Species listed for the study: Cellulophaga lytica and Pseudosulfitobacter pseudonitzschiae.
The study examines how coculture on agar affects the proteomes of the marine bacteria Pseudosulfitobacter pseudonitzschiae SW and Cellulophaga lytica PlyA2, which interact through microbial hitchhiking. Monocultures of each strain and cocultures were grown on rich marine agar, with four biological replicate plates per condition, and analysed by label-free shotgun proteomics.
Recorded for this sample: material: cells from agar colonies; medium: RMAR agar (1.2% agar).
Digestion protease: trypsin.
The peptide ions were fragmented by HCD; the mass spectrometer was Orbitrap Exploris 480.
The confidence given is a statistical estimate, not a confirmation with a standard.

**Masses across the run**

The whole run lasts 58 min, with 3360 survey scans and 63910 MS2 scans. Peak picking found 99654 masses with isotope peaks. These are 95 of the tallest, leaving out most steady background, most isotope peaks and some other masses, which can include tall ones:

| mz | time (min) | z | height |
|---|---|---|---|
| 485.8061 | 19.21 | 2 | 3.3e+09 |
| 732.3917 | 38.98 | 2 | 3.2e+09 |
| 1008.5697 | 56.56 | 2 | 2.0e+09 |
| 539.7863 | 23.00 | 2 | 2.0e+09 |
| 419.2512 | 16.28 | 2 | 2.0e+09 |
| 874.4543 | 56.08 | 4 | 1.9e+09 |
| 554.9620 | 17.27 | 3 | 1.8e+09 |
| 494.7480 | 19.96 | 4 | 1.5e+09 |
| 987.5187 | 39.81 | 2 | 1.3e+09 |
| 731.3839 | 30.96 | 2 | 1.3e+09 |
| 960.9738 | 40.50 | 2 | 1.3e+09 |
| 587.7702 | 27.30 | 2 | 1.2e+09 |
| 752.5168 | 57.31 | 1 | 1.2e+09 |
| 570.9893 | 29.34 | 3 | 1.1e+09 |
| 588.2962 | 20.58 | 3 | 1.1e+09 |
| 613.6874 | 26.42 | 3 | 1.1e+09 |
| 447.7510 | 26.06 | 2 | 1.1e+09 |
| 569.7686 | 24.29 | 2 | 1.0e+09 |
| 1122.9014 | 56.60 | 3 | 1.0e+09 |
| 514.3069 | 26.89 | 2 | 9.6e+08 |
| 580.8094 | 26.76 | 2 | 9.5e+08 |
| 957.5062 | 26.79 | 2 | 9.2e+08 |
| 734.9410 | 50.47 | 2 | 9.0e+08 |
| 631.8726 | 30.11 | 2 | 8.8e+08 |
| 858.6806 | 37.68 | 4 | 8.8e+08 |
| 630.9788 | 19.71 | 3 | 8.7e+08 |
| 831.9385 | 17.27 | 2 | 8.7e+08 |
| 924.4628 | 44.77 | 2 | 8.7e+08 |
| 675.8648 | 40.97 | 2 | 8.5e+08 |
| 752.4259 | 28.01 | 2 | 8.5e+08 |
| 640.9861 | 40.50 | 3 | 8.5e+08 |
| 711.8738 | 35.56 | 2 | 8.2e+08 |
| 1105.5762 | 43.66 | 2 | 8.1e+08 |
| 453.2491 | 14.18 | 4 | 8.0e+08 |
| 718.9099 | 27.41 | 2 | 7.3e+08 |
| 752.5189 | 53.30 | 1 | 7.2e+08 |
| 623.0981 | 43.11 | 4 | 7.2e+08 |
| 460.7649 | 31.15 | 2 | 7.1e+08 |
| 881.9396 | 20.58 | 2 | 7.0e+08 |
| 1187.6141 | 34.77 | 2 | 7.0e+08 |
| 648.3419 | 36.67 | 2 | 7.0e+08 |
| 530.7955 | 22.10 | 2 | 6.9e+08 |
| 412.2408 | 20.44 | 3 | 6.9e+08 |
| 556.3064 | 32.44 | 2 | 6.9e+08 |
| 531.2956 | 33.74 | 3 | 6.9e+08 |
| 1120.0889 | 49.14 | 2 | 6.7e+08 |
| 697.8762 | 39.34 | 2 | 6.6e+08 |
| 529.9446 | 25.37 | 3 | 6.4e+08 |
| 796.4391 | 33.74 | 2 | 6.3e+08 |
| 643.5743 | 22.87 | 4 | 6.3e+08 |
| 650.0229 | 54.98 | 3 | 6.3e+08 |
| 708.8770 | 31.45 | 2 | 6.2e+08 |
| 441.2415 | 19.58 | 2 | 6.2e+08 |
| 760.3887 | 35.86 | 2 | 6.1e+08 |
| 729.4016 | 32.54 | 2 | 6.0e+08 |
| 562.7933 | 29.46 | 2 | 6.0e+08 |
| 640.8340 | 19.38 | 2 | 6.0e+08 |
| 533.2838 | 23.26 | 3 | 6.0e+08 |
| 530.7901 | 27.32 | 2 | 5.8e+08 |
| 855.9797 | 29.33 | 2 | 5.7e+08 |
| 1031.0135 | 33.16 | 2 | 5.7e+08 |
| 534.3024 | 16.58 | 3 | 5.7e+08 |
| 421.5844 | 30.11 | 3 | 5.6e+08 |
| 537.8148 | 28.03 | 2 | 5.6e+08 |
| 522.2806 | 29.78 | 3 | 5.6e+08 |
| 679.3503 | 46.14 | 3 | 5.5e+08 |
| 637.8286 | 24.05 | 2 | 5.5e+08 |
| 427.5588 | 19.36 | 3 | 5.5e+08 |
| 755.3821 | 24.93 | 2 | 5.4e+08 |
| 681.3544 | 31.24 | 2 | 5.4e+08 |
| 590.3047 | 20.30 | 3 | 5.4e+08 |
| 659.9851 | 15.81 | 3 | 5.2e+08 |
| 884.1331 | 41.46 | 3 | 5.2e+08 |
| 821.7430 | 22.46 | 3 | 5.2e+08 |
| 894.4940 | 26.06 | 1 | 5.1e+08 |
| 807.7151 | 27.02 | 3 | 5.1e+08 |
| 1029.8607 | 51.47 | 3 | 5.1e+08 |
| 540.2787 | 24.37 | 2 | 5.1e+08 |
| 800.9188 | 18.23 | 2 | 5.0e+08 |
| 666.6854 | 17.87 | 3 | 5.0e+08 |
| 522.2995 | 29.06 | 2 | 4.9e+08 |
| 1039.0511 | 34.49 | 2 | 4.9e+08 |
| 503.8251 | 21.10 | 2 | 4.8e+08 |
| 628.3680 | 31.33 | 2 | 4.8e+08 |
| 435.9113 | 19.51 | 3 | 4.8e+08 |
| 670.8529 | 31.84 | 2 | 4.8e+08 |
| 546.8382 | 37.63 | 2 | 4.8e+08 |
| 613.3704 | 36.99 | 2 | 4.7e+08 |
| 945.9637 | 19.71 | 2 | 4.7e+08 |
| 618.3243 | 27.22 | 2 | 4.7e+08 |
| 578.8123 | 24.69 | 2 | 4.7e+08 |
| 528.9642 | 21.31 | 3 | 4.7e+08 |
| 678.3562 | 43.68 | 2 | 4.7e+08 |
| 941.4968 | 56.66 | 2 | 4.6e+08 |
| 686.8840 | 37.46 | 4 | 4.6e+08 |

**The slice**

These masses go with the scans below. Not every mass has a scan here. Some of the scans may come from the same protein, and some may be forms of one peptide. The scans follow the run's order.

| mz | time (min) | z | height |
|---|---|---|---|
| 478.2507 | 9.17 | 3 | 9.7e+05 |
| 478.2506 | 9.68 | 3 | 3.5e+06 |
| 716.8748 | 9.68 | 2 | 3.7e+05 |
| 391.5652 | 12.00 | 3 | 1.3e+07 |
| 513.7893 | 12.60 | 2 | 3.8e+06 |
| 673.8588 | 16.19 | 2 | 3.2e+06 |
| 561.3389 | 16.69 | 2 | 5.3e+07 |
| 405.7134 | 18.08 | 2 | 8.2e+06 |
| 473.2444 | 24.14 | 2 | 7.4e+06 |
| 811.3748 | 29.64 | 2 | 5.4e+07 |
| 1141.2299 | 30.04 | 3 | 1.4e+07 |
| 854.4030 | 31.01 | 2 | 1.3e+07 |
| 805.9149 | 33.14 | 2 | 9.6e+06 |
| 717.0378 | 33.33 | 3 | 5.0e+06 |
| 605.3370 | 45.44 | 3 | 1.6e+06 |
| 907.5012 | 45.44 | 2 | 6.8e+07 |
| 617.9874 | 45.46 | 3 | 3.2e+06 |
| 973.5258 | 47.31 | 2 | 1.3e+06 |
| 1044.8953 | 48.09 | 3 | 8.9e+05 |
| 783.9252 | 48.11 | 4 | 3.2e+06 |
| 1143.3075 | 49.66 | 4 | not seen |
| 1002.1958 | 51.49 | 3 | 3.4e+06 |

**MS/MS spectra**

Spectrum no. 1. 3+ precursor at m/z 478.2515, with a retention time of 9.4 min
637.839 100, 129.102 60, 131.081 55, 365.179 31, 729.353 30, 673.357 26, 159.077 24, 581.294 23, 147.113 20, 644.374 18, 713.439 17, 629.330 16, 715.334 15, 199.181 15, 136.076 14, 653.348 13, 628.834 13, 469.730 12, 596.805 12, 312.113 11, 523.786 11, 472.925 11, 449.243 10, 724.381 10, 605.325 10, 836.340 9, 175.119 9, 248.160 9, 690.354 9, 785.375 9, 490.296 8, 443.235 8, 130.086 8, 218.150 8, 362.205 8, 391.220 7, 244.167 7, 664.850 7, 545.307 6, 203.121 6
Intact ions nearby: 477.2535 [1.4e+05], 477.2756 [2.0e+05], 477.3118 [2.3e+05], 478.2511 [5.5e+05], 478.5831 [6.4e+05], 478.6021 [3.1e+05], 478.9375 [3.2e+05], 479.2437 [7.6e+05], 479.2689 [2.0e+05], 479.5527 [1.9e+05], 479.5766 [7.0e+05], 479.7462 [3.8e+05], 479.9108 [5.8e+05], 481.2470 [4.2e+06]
Top candidate: SALDRGDIDKNTK (very strong)
Source protein: Cysteine synthase (Celly_2945, F0RC98)
Ion assignments: 129.10 (y(1)-H2O), 130.09 (y(1)-NH3), 131.08 (a(2)), 147.11 (y(1)), 159.08 (b(2)), 244.17 (a(3)), 248.16 (y(2)), 362.21 (y(3)), 449.24 (y(12)^3+), 490.30 (y(4)), 523.79 (y(9)^2+), 581.29 (y(10)^2+), 605.33 (y(5)), 628.83 (y(11)-H2O^2+), 629.33 (y(11)-NH3^2+), 637.84 (y(11)^2+), 664.85 (y(12)-NH3^2+), 673.36 (y(12)^2+), 715.33 (b(7))

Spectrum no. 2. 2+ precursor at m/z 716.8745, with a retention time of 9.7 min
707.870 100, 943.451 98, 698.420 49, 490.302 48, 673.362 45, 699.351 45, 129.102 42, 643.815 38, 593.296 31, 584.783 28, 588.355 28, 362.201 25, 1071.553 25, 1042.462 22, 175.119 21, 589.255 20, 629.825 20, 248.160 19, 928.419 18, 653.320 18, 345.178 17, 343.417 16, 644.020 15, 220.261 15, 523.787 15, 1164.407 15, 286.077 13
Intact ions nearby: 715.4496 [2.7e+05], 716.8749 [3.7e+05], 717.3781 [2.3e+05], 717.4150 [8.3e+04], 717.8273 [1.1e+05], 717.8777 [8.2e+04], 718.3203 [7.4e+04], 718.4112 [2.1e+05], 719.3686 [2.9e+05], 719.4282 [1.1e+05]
The same neutral mass as scan 1, in a different charge state and at about the same time. Recurring here: scan 1's y(2), y(3), y(4), y(9)^2+ and y(12)^2+.
Top candidate: SALDRGDIDKNTK (very strong)
Source protein: Cysteine synthase (Celly_2945, F0RC98)
Ion assignments: 129.10 (y(1)-H2O), 248.16 (y(2)), 345.18 (y(3)-NH3), 362.20 (y(3)), 490.30 (y(4)), 523.79 (y(9)^2+), 584.78 (b(11)-NH3^2+), 593.30 (b(11)^2+), 643.82 (b(12)^2+), 673.36 (y(12)^2+), 707.87 (p-H2O^2+), 943.45 (b(9)), 1071.55 (b(10))

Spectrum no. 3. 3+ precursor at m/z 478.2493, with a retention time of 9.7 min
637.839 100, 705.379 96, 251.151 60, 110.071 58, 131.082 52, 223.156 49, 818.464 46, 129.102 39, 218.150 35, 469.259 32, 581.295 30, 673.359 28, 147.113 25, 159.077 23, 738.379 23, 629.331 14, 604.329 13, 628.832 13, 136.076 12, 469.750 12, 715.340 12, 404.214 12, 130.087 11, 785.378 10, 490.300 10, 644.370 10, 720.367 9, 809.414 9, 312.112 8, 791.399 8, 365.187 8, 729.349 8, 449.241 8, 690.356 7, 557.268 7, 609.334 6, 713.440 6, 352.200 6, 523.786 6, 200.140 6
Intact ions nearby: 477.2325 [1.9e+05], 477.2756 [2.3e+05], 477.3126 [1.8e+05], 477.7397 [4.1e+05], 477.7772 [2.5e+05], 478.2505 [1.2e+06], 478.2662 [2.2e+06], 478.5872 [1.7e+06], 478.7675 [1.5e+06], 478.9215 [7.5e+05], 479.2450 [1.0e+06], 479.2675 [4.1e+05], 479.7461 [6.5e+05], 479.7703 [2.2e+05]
Same precursor as scan 1 and at about the same time. Shared peaks include that scan's b(7), y(1), y(4), y(9)^2+, y(10)^2+, y(11)^2+, y(12)^2+ and y(12)^3+.
Top candidate: SALDRGDIDKNTK (strong)
Source protein: Cysteine synthase (Celly_2945, F0RC98)
Ion assignments: 129.10 (y(1)-H2O), 130.09 (y(1)-NH3), 131.08 (a(2)), 147.11 (y(1)), 159.08 (b(2)), 449.24 (y(12)^3+), 490.30 (y(4)), 523.79 (y(9)^2+), 581.30 (y(10)^2+), 628.83 (y(11)-H2O^2+), 629.33 (y(11)-NH3^2+), 637.84 (y(11)^2+), 673.36 (y(12)^2+), 715.34 (b(7))
Probable second peptide in the scan: HLTSIGEAK, charge 2, m/z 478.26; its peaks: 218.15 (y(2)), 251.15 (b(2)), 352.20 (b(3)), 404.21 (y(4)), 604.33 (y(6)), 609.33 (b(6)), 705.38 (y(7)), 738.38 (b(7)), 809.41 (b(8)), 818.46 (y(8))

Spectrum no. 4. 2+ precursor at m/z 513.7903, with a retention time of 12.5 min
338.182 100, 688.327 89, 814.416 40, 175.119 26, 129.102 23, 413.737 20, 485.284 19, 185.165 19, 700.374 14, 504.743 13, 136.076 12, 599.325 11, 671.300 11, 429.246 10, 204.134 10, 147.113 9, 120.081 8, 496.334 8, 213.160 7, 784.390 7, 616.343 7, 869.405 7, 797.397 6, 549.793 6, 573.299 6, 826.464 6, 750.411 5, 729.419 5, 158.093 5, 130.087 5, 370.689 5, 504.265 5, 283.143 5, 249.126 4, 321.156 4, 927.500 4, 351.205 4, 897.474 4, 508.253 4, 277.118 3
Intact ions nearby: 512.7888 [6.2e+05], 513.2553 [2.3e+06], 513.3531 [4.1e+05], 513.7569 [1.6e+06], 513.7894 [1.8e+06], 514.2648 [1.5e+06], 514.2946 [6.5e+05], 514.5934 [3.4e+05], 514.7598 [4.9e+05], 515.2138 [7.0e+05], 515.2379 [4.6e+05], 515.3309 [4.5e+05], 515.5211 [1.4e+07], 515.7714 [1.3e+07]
Top candidate: VLNTNPNVR (very strong)
Source protein: Cysteine synthase (Celly_2945, F0RC98)
Ion assignments: 158.09 (y(1)-NH3), 175.12 (y(1)), 185.17 (a(2)), 213.16 (b(2)), 485.28 (y(4)), 599.33 (y(5)), 700.37 (y(6)), 797.40 (y(7)-NH3), 814.42 (y(7)), 927.50 (y(8))

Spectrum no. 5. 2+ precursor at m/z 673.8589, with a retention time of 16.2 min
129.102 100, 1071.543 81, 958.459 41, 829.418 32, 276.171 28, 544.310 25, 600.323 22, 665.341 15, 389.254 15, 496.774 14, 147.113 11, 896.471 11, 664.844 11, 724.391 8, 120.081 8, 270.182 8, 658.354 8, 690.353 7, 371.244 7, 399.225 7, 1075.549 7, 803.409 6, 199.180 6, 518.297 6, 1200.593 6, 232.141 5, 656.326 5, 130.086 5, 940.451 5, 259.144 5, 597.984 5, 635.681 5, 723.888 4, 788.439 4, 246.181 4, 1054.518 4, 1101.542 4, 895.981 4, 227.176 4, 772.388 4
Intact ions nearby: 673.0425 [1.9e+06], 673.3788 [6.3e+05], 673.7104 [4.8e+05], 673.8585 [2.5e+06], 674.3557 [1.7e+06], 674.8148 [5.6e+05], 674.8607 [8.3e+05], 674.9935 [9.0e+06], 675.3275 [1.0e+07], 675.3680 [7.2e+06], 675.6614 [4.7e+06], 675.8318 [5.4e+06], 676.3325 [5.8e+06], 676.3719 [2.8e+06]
Top candidate: FKLEGNNPGGSVK (very strong)
Source protein: Cysteine synthase (Celly_2945, F0RC98)
Ion assignments: 120.08 (imm. F), 129.10 (y(1)-H2O), 130.09 (y(1)-NH3), 147.11 (y(1)), 246.18 (y(2)), 259.14 (b(2)-NH3), 276.17 (b(2)), 371.24 (b(3)-H2O), 389.25 (b(3)), 518.30 (b(4)), 544.31 (y(6)), 600.32 (y(12)^2+), 658.35 (y(7)), 665.34 (p-NH3^2+), 772.39 (y(8)), 803.41 (b(7)), 829.42 (y(9)), 940.45 (b(9)-NH3), 958.46 (y(10)), 1054.52 (y(11)-NH3), 1071.54 (y(11)), 1101.54 (b(11)), 1200.59 (b(12))

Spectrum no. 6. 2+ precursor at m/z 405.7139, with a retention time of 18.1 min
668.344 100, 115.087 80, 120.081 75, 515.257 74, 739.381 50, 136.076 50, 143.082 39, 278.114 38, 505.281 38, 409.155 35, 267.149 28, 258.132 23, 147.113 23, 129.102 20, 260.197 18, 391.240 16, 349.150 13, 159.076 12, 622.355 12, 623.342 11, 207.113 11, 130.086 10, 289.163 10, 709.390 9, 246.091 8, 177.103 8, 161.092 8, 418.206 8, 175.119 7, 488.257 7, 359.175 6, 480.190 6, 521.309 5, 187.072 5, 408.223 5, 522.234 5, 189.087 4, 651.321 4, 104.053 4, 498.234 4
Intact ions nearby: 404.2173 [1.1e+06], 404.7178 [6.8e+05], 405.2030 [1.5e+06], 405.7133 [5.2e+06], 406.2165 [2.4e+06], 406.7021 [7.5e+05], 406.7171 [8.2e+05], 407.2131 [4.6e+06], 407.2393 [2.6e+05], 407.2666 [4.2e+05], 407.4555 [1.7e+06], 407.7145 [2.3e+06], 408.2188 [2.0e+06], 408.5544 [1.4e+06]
Top candidate: AAYNMIK (very strong)
Source protein: Cysteine synthase (Celly_2945, F0RC98)
Ion assignments: 104.05 (imm. M), 115.09 (a(2)), 129.10 (y(1)-H2O), 130.09 (y(1)-NH3), 136.08 (imm. Y), 143.08 (b(2)), 147.11 (y(1)), 246.09 (internal-NM), 260.20 (y(2)), 278.11 (internal-YN), 349.15 (internal-AYN), 359.18 (internal-NMI), 391.24 (y(3)), 409.16 (internal-YNM), 480.19 (internal-AYNM), 488.26 (y(4)-NH3), 505.28 (y(4)), 651.32 (y(5)-NH3), 668.34 (y(5)), 739.38 (y(6))

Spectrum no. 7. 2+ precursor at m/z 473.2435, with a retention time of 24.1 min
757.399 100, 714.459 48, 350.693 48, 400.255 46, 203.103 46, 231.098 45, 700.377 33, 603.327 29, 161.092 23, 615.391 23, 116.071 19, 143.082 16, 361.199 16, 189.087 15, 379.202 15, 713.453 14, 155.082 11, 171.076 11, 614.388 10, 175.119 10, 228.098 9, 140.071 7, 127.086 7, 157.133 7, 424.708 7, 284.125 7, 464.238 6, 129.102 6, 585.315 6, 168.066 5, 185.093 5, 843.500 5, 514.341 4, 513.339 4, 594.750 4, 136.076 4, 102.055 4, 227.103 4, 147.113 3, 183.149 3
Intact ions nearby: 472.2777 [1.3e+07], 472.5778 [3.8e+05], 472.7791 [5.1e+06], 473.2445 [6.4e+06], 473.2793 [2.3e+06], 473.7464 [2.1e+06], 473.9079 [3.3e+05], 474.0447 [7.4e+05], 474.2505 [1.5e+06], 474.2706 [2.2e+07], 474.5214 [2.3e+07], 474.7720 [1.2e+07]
Top candidate: STGPEIWR (very strong)
Source protein: Cysteine synthase (Celly_2945, F0RC98)
Ion assignments: 102.06 (imm. E), 127.09 (internal-GP-CO), 155.08 (internal-GP), 161.09 (a(2)), 171.08 (b(2)-H2O), 175.12 (y(1)), 189.09 (b(2)), 227.10 (internal-PE), 228.10 (b(3)-H2O), 284.13 (internal-GPE), 350.69 (y(5)^2+), 361.20 (y(2)), 379.20 (y(6)^2+), 464.24 (p-H2O^2+), 585.32 (y(4)-H2O), 603.33 (y(4)), 700.38 (y(5)), 757.40 (y(6))

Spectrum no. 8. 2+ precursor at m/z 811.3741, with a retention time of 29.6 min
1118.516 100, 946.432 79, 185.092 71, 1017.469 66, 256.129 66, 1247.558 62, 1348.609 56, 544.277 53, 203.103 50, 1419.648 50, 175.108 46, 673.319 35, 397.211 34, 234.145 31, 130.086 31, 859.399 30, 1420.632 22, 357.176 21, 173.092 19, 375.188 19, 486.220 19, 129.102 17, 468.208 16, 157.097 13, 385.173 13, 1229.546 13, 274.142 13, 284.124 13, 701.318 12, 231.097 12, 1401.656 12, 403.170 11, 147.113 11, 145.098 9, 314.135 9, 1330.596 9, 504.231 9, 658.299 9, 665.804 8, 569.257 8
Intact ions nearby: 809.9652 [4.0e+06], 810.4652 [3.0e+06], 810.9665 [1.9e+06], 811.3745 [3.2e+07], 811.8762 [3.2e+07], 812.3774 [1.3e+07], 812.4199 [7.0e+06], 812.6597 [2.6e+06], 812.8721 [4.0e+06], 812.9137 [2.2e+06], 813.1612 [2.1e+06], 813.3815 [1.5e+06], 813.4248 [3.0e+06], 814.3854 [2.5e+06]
Top candidate: TTC[+71.0371]SRQFTSSSSMK (weak)
Source protein: Keratin, type I cytoskeletal 14 (KRT14, P02533, Homo sapiens) (or a close relative), a common contaminant, if the peptide is right
Ion assignments: 129.10 (y(1)-H2O), 130.09 (y(1)-NH3), 147.11 (y(1)), 175.11 (a(2)), 185.09 (b(2)-H2O), 203.10 (b(2)), 701.32 (y(12)-H2O^2+), 1419.65 (y(12))

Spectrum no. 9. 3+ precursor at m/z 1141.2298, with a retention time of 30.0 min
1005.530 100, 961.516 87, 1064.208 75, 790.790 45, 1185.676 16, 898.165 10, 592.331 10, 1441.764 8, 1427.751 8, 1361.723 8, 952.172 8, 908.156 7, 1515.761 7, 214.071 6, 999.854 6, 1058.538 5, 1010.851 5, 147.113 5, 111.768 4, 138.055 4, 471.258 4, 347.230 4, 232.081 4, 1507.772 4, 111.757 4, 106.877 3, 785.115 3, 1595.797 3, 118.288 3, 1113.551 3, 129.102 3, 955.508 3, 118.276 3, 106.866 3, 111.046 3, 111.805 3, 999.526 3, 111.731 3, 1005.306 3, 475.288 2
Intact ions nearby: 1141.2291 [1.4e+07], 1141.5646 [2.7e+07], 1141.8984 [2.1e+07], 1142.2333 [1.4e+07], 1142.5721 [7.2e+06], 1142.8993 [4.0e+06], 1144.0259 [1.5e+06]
Top candidate: none found

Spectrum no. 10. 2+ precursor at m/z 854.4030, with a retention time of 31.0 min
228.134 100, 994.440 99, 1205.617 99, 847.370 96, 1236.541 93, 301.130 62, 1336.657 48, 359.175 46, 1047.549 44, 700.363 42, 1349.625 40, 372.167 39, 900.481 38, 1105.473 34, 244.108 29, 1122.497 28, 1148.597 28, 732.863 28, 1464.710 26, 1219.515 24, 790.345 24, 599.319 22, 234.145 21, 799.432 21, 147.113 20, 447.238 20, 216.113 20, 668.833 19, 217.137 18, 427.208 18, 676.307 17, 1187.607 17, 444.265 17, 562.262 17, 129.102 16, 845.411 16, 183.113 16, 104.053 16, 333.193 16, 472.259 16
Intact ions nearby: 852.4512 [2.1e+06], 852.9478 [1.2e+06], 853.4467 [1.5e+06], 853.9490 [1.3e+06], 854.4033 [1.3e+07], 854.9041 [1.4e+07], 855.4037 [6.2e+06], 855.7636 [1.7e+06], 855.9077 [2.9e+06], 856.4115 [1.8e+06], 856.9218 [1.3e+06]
Top candidate: GAVMLNQFGNNDNWK (very strong)
Source protein: Cysteine synthase (Celly_2945, F0RC98)
Ion assignments: 104.05 (imm. M), 129.10 (y(1)-H2O), 147.11 (y(1)), 228.13 (b(3)), 333.19 (y(2)), 359.18 (b(4)), 444.27 (a(5)), 447.24 (y(3)), 472.26 (b(5)), 562.26 (y(4)), 676.31 (y(5)), 790.35 (y(6)), 847.37 (y(7)), 994.44 (y(8)), 1105.47 (y(9)-NH3), 1122.50 (y(9)), 1219.52 (y(10)-NH3), 1236.54 (y(10)), 1349.63 (y(11))
Probable second peptide in the scan: GWGAMGTFTVTHDISK, charge 2, m/z 854.41; its peaks: 234.15 (y(2)), 244.11 (b(2)), 301.13 (b(3)), 372.17 (b(4)), 599.32 (y(5)), 700.36 (y(6)), 799.43 (y(7)), 900.48 (y(8)), 1047.55 (y(9)), 1148.60 (y(10)), 1205.62 (y(11)), 1336.66 (y(12)), 1464.71 (y(14))

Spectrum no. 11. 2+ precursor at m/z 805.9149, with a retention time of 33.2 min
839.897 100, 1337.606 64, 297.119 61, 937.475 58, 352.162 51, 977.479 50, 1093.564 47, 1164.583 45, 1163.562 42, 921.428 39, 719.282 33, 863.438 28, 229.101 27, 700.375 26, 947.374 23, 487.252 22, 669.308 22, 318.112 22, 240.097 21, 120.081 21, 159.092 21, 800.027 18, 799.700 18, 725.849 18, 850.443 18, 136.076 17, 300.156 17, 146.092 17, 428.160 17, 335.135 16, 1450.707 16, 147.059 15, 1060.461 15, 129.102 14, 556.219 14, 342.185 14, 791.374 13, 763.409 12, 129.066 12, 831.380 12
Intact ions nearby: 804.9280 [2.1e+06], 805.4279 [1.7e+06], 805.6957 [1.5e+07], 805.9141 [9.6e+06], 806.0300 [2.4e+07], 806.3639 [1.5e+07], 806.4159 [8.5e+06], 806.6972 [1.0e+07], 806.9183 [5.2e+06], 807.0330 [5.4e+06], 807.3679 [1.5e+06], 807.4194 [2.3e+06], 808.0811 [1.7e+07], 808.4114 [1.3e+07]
Top candidate: EGIFAGVSSGGAAFAAAK (strong)
Source protein: Cysteine synthase (Celly_2945, F0RC98)
Ion assignments: 120.08 (imm. F), 129.10 (y(1)-H2O), 300.16 (b(3)), 763.41 (y(9)), 850.44 (y(10)), 937.48 (y(11)), 1093.56 (y(13))

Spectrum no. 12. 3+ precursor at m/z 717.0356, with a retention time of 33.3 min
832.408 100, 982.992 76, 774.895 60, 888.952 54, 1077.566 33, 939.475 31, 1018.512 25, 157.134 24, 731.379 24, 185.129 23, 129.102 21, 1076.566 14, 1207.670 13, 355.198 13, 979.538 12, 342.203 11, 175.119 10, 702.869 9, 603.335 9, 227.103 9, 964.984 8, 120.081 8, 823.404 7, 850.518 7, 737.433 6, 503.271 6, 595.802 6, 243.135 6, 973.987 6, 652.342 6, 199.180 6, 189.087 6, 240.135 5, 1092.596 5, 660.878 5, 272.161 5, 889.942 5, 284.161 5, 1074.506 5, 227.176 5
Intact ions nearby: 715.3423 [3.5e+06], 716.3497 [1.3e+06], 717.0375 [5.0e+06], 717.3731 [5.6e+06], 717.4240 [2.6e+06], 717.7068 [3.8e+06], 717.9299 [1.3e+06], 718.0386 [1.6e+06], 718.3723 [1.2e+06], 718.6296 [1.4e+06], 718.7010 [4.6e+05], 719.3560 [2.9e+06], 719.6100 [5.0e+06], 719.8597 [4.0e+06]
Top candidate: LASTLDSGTIVSIVC[+71.0371]DRGDR (strong)
Source protein: Cysteine synthase (Celly_2945, F0RC98)
Ion assignments: 157.13 (a(2)), 175.12 (y(1)), 185.13 (b(2)), 189.09 (internal-ST), 243.14 (y(4)-H2O^2+), 272.16 (b(3)), 355.20 (b(4)-H2O), 503.27 (y(4)), 595.80 (y(10)^2+), 652.34 (y(11)^2+), 702.87 (y(12)^2+), 731.38 (y(13)^2+), 774.90 (y(14)^2+), 823.40 (y(15)-H2O^2+), 832.41 (y(15)^2+), 888.95 (y(16)^2+), 939.48 (y(17)^2+), 973.99 (y(18)-H2O^2+), 982.99 (y(18)^2+), 1018.51 (y(19)^2+), 1074.51 (y(9)-NH3)
Probable second peptide in the scan: IIDIELSKLYAR, charge 2, m/z 717.42; its peaks: 227.18 (b(2)), 342.20 (b(3)), 737.43 (y(6)), 850.52 (y(7)), 1207.67 (y(10))

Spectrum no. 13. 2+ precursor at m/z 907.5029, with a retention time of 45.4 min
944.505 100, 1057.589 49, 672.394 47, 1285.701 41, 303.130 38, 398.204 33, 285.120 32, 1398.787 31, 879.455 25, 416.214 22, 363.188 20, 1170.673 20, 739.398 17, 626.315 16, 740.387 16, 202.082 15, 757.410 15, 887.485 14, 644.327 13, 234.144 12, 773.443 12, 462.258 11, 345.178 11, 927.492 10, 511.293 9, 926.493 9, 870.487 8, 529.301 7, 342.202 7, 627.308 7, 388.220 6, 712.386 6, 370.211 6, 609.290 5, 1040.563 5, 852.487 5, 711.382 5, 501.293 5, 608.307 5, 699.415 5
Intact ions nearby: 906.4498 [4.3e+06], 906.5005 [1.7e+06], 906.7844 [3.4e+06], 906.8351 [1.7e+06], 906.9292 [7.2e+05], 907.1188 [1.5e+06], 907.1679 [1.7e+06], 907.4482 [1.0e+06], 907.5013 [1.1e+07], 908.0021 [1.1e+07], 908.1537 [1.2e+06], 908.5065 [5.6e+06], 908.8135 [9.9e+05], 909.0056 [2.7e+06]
Top candidate: SNTILDLIGNTPLVESK (very strong)
Source protein: Cysteine synthase (Celly_2945, F0RC98)
Ion assignments: 202.08 (b(2)), 234.14 (y(2)), 285.12 (b(3)-H2O), 303.13 (b(3)), 342.20 (internal-ILD), 345.18 (y(3)-H2O), 363.19 (y(3)), 388.22 (a(4)), 398.20 (b(4)-H2O), 416.21 (b(4)), 462.26 (y(4)), 511.29 (b(5)-H2O), 529.30 (b(5)), 626.32 (b(6)-H2O), 644.33 (b(6)), 672.39 (y(6)), 739.40 (b(7)-H2O), 740.39 (b(7)-NH3), 757.41 (b(7)), 773.44 (y(7)), 852.49 (b(8)-H2O), 870.49 (b(8)), 887.49 (y(8)), 926.49 (y(9)-H2O), 927.49 (y(9)-H2O iso1), 944.51 (y(9)), 1040.56 (y(10)-NH3), 1057.59 (y(10)), 1170.67 (y(11)), 1285.70 (y(12)), 1398.79 (y(13))

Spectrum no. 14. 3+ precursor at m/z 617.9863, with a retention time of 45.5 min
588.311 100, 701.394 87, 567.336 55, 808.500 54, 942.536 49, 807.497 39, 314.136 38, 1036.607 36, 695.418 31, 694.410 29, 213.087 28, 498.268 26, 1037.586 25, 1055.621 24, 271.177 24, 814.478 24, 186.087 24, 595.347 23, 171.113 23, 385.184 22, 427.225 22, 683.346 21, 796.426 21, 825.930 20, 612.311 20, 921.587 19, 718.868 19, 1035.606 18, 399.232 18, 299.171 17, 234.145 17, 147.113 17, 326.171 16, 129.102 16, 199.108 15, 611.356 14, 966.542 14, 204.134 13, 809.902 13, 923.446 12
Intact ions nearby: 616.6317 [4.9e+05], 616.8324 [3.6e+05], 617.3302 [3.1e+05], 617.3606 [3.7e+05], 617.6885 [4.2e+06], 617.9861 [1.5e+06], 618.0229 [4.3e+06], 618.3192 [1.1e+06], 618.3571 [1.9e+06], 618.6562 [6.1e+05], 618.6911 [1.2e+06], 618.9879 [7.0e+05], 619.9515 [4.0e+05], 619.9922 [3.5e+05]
Top candidate: SNTILDLIGNTPLVESK with a calcium ion in place of two protons (+37.947 Da); the site is not settled (very weak)
Source protein: Cysteine synthase (Celly_2945, F0RC98), if the peptide is right
Ion assignments: 129.10 (y(1)-H2O), 147.11 (y(1)), 234.15 (y(2)), 612.31 (p-NH3^3+), 718.87 (y(13)^2+), 825.93 (y(15)^2+)

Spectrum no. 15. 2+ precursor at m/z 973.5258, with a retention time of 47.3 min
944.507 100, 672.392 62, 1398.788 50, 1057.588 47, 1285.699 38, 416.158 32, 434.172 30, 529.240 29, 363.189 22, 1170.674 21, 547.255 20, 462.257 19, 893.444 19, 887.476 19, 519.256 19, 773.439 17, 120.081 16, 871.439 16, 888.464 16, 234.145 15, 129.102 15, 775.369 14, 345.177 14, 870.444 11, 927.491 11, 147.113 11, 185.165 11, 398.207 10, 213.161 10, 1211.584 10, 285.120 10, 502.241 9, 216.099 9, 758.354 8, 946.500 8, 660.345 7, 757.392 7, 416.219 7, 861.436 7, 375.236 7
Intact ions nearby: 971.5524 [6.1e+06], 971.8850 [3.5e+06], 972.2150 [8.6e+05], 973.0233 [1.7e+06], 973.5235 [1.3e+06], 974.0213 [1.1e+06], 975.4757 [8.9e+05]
Top candidate: MSNTILDLIGNTPLVESK selected as M+1 (very strong)
Source protein: Cysteine synthase (Celly_2945, F0RC98)
Ion assignments: 129.10 (y(1)-H2O), 147.11 (y(1)), 185.17 (internal-LV-CO), 213.16 (internal-LV), 216.10 (internal-NT), 234.15 (y(2)), 345.18 (y(3)-H2O), 363.19 (y(3)), 416.16 (b(4)-H2O), 434.17 (b(4)), 462.26 (y(4)), 529.24 (b(5)-H2O), 547.26 (b(5)), 660.35 (b(6)), 672.39 (y(6)), 773.44 (y(7)), 775.37 (b(7)), 870.44 (b(8)-H2O), 887.48 (y(8)), 888.46 (b(8)), 927.49 (y(9)-NH3), 944.51 (y(9)), 1057.59 (y(10)), 1170.67 (y(11)), 1285.70 (y(12)), 1398.79 (y(13))

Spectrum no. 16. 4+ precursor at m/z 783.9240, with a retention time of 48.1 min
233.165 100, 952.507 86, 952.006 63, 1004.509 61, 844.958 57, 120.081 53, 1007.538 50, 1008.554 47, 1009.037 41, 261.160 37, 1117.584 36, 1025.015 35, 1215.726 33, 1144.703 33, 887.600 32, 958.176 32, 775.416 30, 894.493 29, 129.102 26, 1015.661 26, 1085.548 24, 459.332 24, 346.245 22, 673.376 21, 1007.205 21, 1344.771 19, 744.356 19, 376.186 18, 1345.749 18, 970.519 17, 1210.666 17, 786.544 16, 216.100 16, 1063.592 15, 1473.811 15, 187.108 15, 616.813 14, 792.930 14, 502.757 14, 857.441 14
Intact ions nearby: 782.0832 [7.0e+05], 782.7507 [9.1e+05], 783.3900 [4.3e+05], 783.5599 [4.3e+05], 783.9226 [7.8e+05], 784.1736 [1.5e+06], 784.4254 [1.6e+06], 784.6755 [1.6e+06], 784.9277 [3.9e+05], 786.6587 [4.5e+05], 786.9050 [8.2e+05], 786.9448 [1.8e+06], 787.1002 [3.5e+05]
Top candidate: IFDASKVDQIIDVSQEEAEQTTLLLAKK (very strong)
Source protein: Cysteine synthase (Celly_2945, F0RC98)
Ion assignments: 120.08 (imm. F), 129.10 (y(1)-H2O), 187.11 (internal-VS), 216.10 (internal-SQ), 233.17 (a(2)), 261.16 (b(2)), 346.25 (y(3)), 376.19 (b(3)), 459.33 (y(4)), 502.76 (b(9)^2+), 786.54 (y(7)), 792.93 (y(14)-NH3^2+), 844.96 (y(15)^2+), 887.60 (y(8)), 894.49 (y(16)^2+), 952.01 (y(17)^2+), 952.51 (y(17)^2+ iso1), 958.18 (y(26)^3+), 1004.51 (b(9)), 1007.21 (y(27)^3+), 1007.54 (y(27)^3+ iso1), 1008.55 (y(18)^2+), 1015.66 (y(9)), 1117.58 (b(10)), 1144.70 (y(10)), 1215.73 (y(11)), 1344.77 (y(12)), 1473.81 (y(13))

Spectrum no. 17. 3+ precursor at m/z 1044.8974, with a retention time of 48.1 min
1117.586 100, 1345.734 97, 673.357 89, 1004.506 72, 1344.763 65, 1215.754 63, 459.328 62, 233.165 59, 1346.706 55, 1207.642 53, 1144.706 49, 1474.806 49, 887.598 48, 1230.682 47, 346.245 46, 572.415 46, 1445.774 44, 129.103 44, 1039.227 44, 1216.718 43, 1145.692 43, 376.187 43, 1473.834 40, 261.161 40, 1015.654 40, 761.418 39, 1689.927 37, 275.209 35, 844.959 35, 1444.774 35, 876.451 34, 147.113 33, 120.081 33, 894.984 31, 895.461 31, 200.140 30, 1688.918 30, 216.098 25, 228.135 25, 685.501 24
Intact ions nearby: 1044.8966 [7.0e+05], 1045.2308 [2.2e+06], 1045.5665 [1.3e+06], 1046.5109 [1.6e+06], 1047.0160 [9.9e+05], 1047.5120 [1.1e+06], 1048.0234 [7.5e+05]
The same neutral mass as scan 16, in a different charge state and at about the same time. The peaks in common include that scan's y(3), y(4), y(8), y(9), y(10), y(12), y(13) and y(15)^2+.
Top candidate: IFDASKVDQIIDVSQEEAEQTTLLLAKK (very strong)
Source protein: Cysteine synthase (Celly_2945, F0RC98)
Ion assignments: 120.08 (imm. F), 129.10 (y(1)-H2O), 147.11 (y(1)), 200.14 (internal-AK), 216.10 (internal-SQ), 233.17 (a(2)), 261.16 (b(2)), 275.21 (y(2)), 346.25 (y(3)), 376.19 (b(3)), 459.33 (y(4)), 572.42 (y(5)), 673.36 (b(12)^2+), 685.50 (y(6)), 761.42 (b(7)), 844.96 (y(15)^2+), 876.45 (b(8)), 887.60 (y(8)), 1004.51 (b(9)), 1015.65 (y(9)), 1039.23 (p-NH3^3+), 1117.59 (b(10)), 1144.71 (y(10)), 1230.68 (b(11)), 1344.76 (y(12)), 1444.77 (b(13)), 1445.77 (b(13) iso1), 1473.83 (y(13)), 1688.92 (y(15)), 1689.93 (y(15) iso1)

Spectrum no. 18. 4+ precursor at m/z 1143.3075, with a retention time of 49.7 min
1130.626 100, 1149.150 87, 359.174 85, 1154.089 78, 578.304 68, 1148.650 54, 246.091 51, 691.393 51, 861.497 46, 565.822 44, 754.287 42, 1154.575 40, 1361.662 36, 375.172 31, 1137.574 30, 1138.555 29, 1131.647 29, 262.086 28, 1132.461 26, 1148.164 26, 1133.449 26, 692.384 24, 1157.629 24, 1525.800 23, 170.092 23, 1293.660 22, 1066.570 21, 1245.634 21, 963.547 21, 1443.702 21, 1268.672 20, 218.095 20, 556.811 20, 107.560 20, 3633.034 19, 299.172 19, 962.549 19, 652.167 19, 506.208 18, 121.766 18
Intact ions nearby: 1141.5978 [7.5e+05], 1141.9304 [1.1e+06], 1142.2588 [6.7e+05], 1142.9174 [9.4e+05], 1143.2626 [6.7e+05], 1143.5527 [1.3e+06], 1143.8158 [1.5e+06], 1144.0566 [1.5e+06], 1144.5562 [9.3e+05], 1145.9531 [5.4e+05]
Top candidate: unidentified

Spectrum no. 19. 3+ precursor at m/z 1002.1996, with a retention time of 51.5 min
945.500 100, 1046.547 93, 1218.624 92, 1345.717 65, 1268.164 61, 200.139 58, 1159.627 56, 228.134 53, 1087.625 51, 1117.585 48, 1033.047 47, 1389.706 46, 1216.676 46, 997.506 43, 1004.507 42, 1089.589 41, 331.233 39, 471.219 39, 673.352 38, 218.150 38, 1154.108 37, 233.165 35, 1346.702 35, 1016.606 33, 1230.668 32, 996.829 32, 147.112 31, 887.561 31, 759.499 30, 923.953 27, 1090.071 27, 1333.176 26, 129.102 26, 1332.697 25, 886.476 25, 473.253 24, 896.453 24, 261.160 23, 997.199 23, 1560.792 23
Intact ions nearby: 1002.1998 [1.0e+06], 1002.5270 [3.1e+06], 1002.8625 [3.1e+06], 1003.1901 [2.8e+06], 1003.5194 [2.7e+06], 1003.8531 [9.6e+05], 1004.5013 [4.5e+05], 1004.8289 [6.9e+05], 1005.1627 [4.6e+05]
Compared with scan 16, this peptide measures about 128.09 Da lighter. Recurring here: that scan's b(2), b(9) and b(10). Moved by the same mass: that scan's y(3) to 218.15 (y(2) here), y(4) to 331.23 (y(3) here), y(8) to 759.50 (y(7) here), y(9) to 887.56 (y(8) here), y(10) to 1016.61 (y(9) here).
Top candidate: IFDASKVDQIIDVSQEEAEQTTLLLAK (very strong)
Source protein: Cysteine synthase (Celly_2945, F0RC98)
Ion assignments: 129.10 (y(1)-H2O), 147.11 (y(1)), 200.14 (y(2)-H2O), 218.15 (y(2)), 233.17 (a(2)), 261.16 (b(2)), 331.23 (y(3)), 673.35 (b(12)^2+), 759.50 (y(7)), 887.56 (y(8)), 1004.51 (b(9)), 1016.61 (y(9)), 1087.63 (y(10)), 1089.59 (a(10)), 1117.59 (b(10)), 1216.68 (y(11)), 1230.67 (b(11)), 1560.79 (y(14))

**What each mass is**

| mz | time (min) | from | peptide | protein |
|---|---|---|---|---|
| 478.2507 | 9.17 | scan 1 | SALDRGDIDKNTK | Cysteine synthase (F0RC98) |
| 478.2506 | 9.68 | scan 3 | SALDRGDIDKNTK | Cysteine synthase (F0RC98) |
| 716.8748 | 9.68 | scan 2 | SALDRGDIDKNTK | Cysteine synthase (F0RC98) |
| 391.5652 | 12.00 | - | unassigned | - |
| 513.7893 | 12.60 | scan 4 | VLNTNPNVR | Cysteine synthase (F0RC98) |
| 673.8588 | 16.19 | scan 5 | FKLEGNNPGGSVK | Cysteine synthase (F0RC98) |
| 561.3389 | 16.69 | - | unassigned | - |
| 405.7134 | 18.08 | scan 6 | AAYNMIK | Cysteine synthase (F0RC98) |
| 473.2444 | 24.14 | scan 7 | STGPEIWR | Cysteine synthase (F0RC98) |
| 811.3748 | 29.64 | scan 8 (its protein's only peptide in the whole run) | TTC[+71.0371]SRQFTSSSSMK (only a guess) | KRT14 of Homo sapiens (or a close relative), a contaminant, if the peptide is right (rests on one peptide) |
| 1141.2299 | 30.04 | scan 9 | unassigned | - |
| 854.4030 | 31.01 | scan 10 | GAVMLNQFGNNDNWK | Cysteine synthase (F0RC98) |
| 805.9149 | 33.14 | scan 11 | EGIFAGVSSGGAAFAAAK | Cysteine synthase (F0RC98) |
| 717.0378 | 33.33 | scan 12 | LASTLDSGTIVSIVC[+71.0371]DRGDR | Cysteine synthase (F0RC98) |
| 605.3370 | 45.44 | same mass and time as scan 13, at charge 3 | SNTILDLIGNTPLVESK | Cysteine synthase (F0RC98) |
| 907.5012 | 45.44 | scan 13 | SNTILDLIGNTPLVESK | Cysteine synthase (F0RC98) |
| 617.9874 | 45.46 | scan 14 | SNTILDLIGNTPLVESK with a calcium ion in place of two protons (+37.947 Da) (unlocalised) (only a guess) | Cysteine synthase (F0RC98), if the peptide is right |
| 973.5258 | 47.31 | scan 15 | MSNTILDLIGNTPLVESK selected as M+1 | Cysteine synthase (F0RC98) |
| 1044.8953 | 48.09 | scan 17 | IFDASKVDQIIDVSQEEAEQTTLLLAKK | Cysteine synthase (F0RC98) |
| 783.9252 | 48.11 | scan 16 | IFDASKVDQIIDVSQEEAEQTTLLLAKK | Cysteine synthase (F0RC98) |
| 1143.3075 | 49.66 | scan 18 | unassigned | - |
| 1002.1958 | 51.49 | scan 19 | IFDASKVDQIIDVSQEEAEQTTLLLAK | Cysteine synthase (F0RC98) |

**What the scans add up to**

- Scans 1, 2, 3, 4, 5, 6, 7, 10, 11, 12, 13, 15, 16, 17 and 19: 12 peptides of Cysteine synthase (Celly_2945, F0RC98). These scans cover residues 1-27, 30-42, 45-64, 134-148, 153-160 and 220-285 of its 293 residues. Scan 14 may belong here too.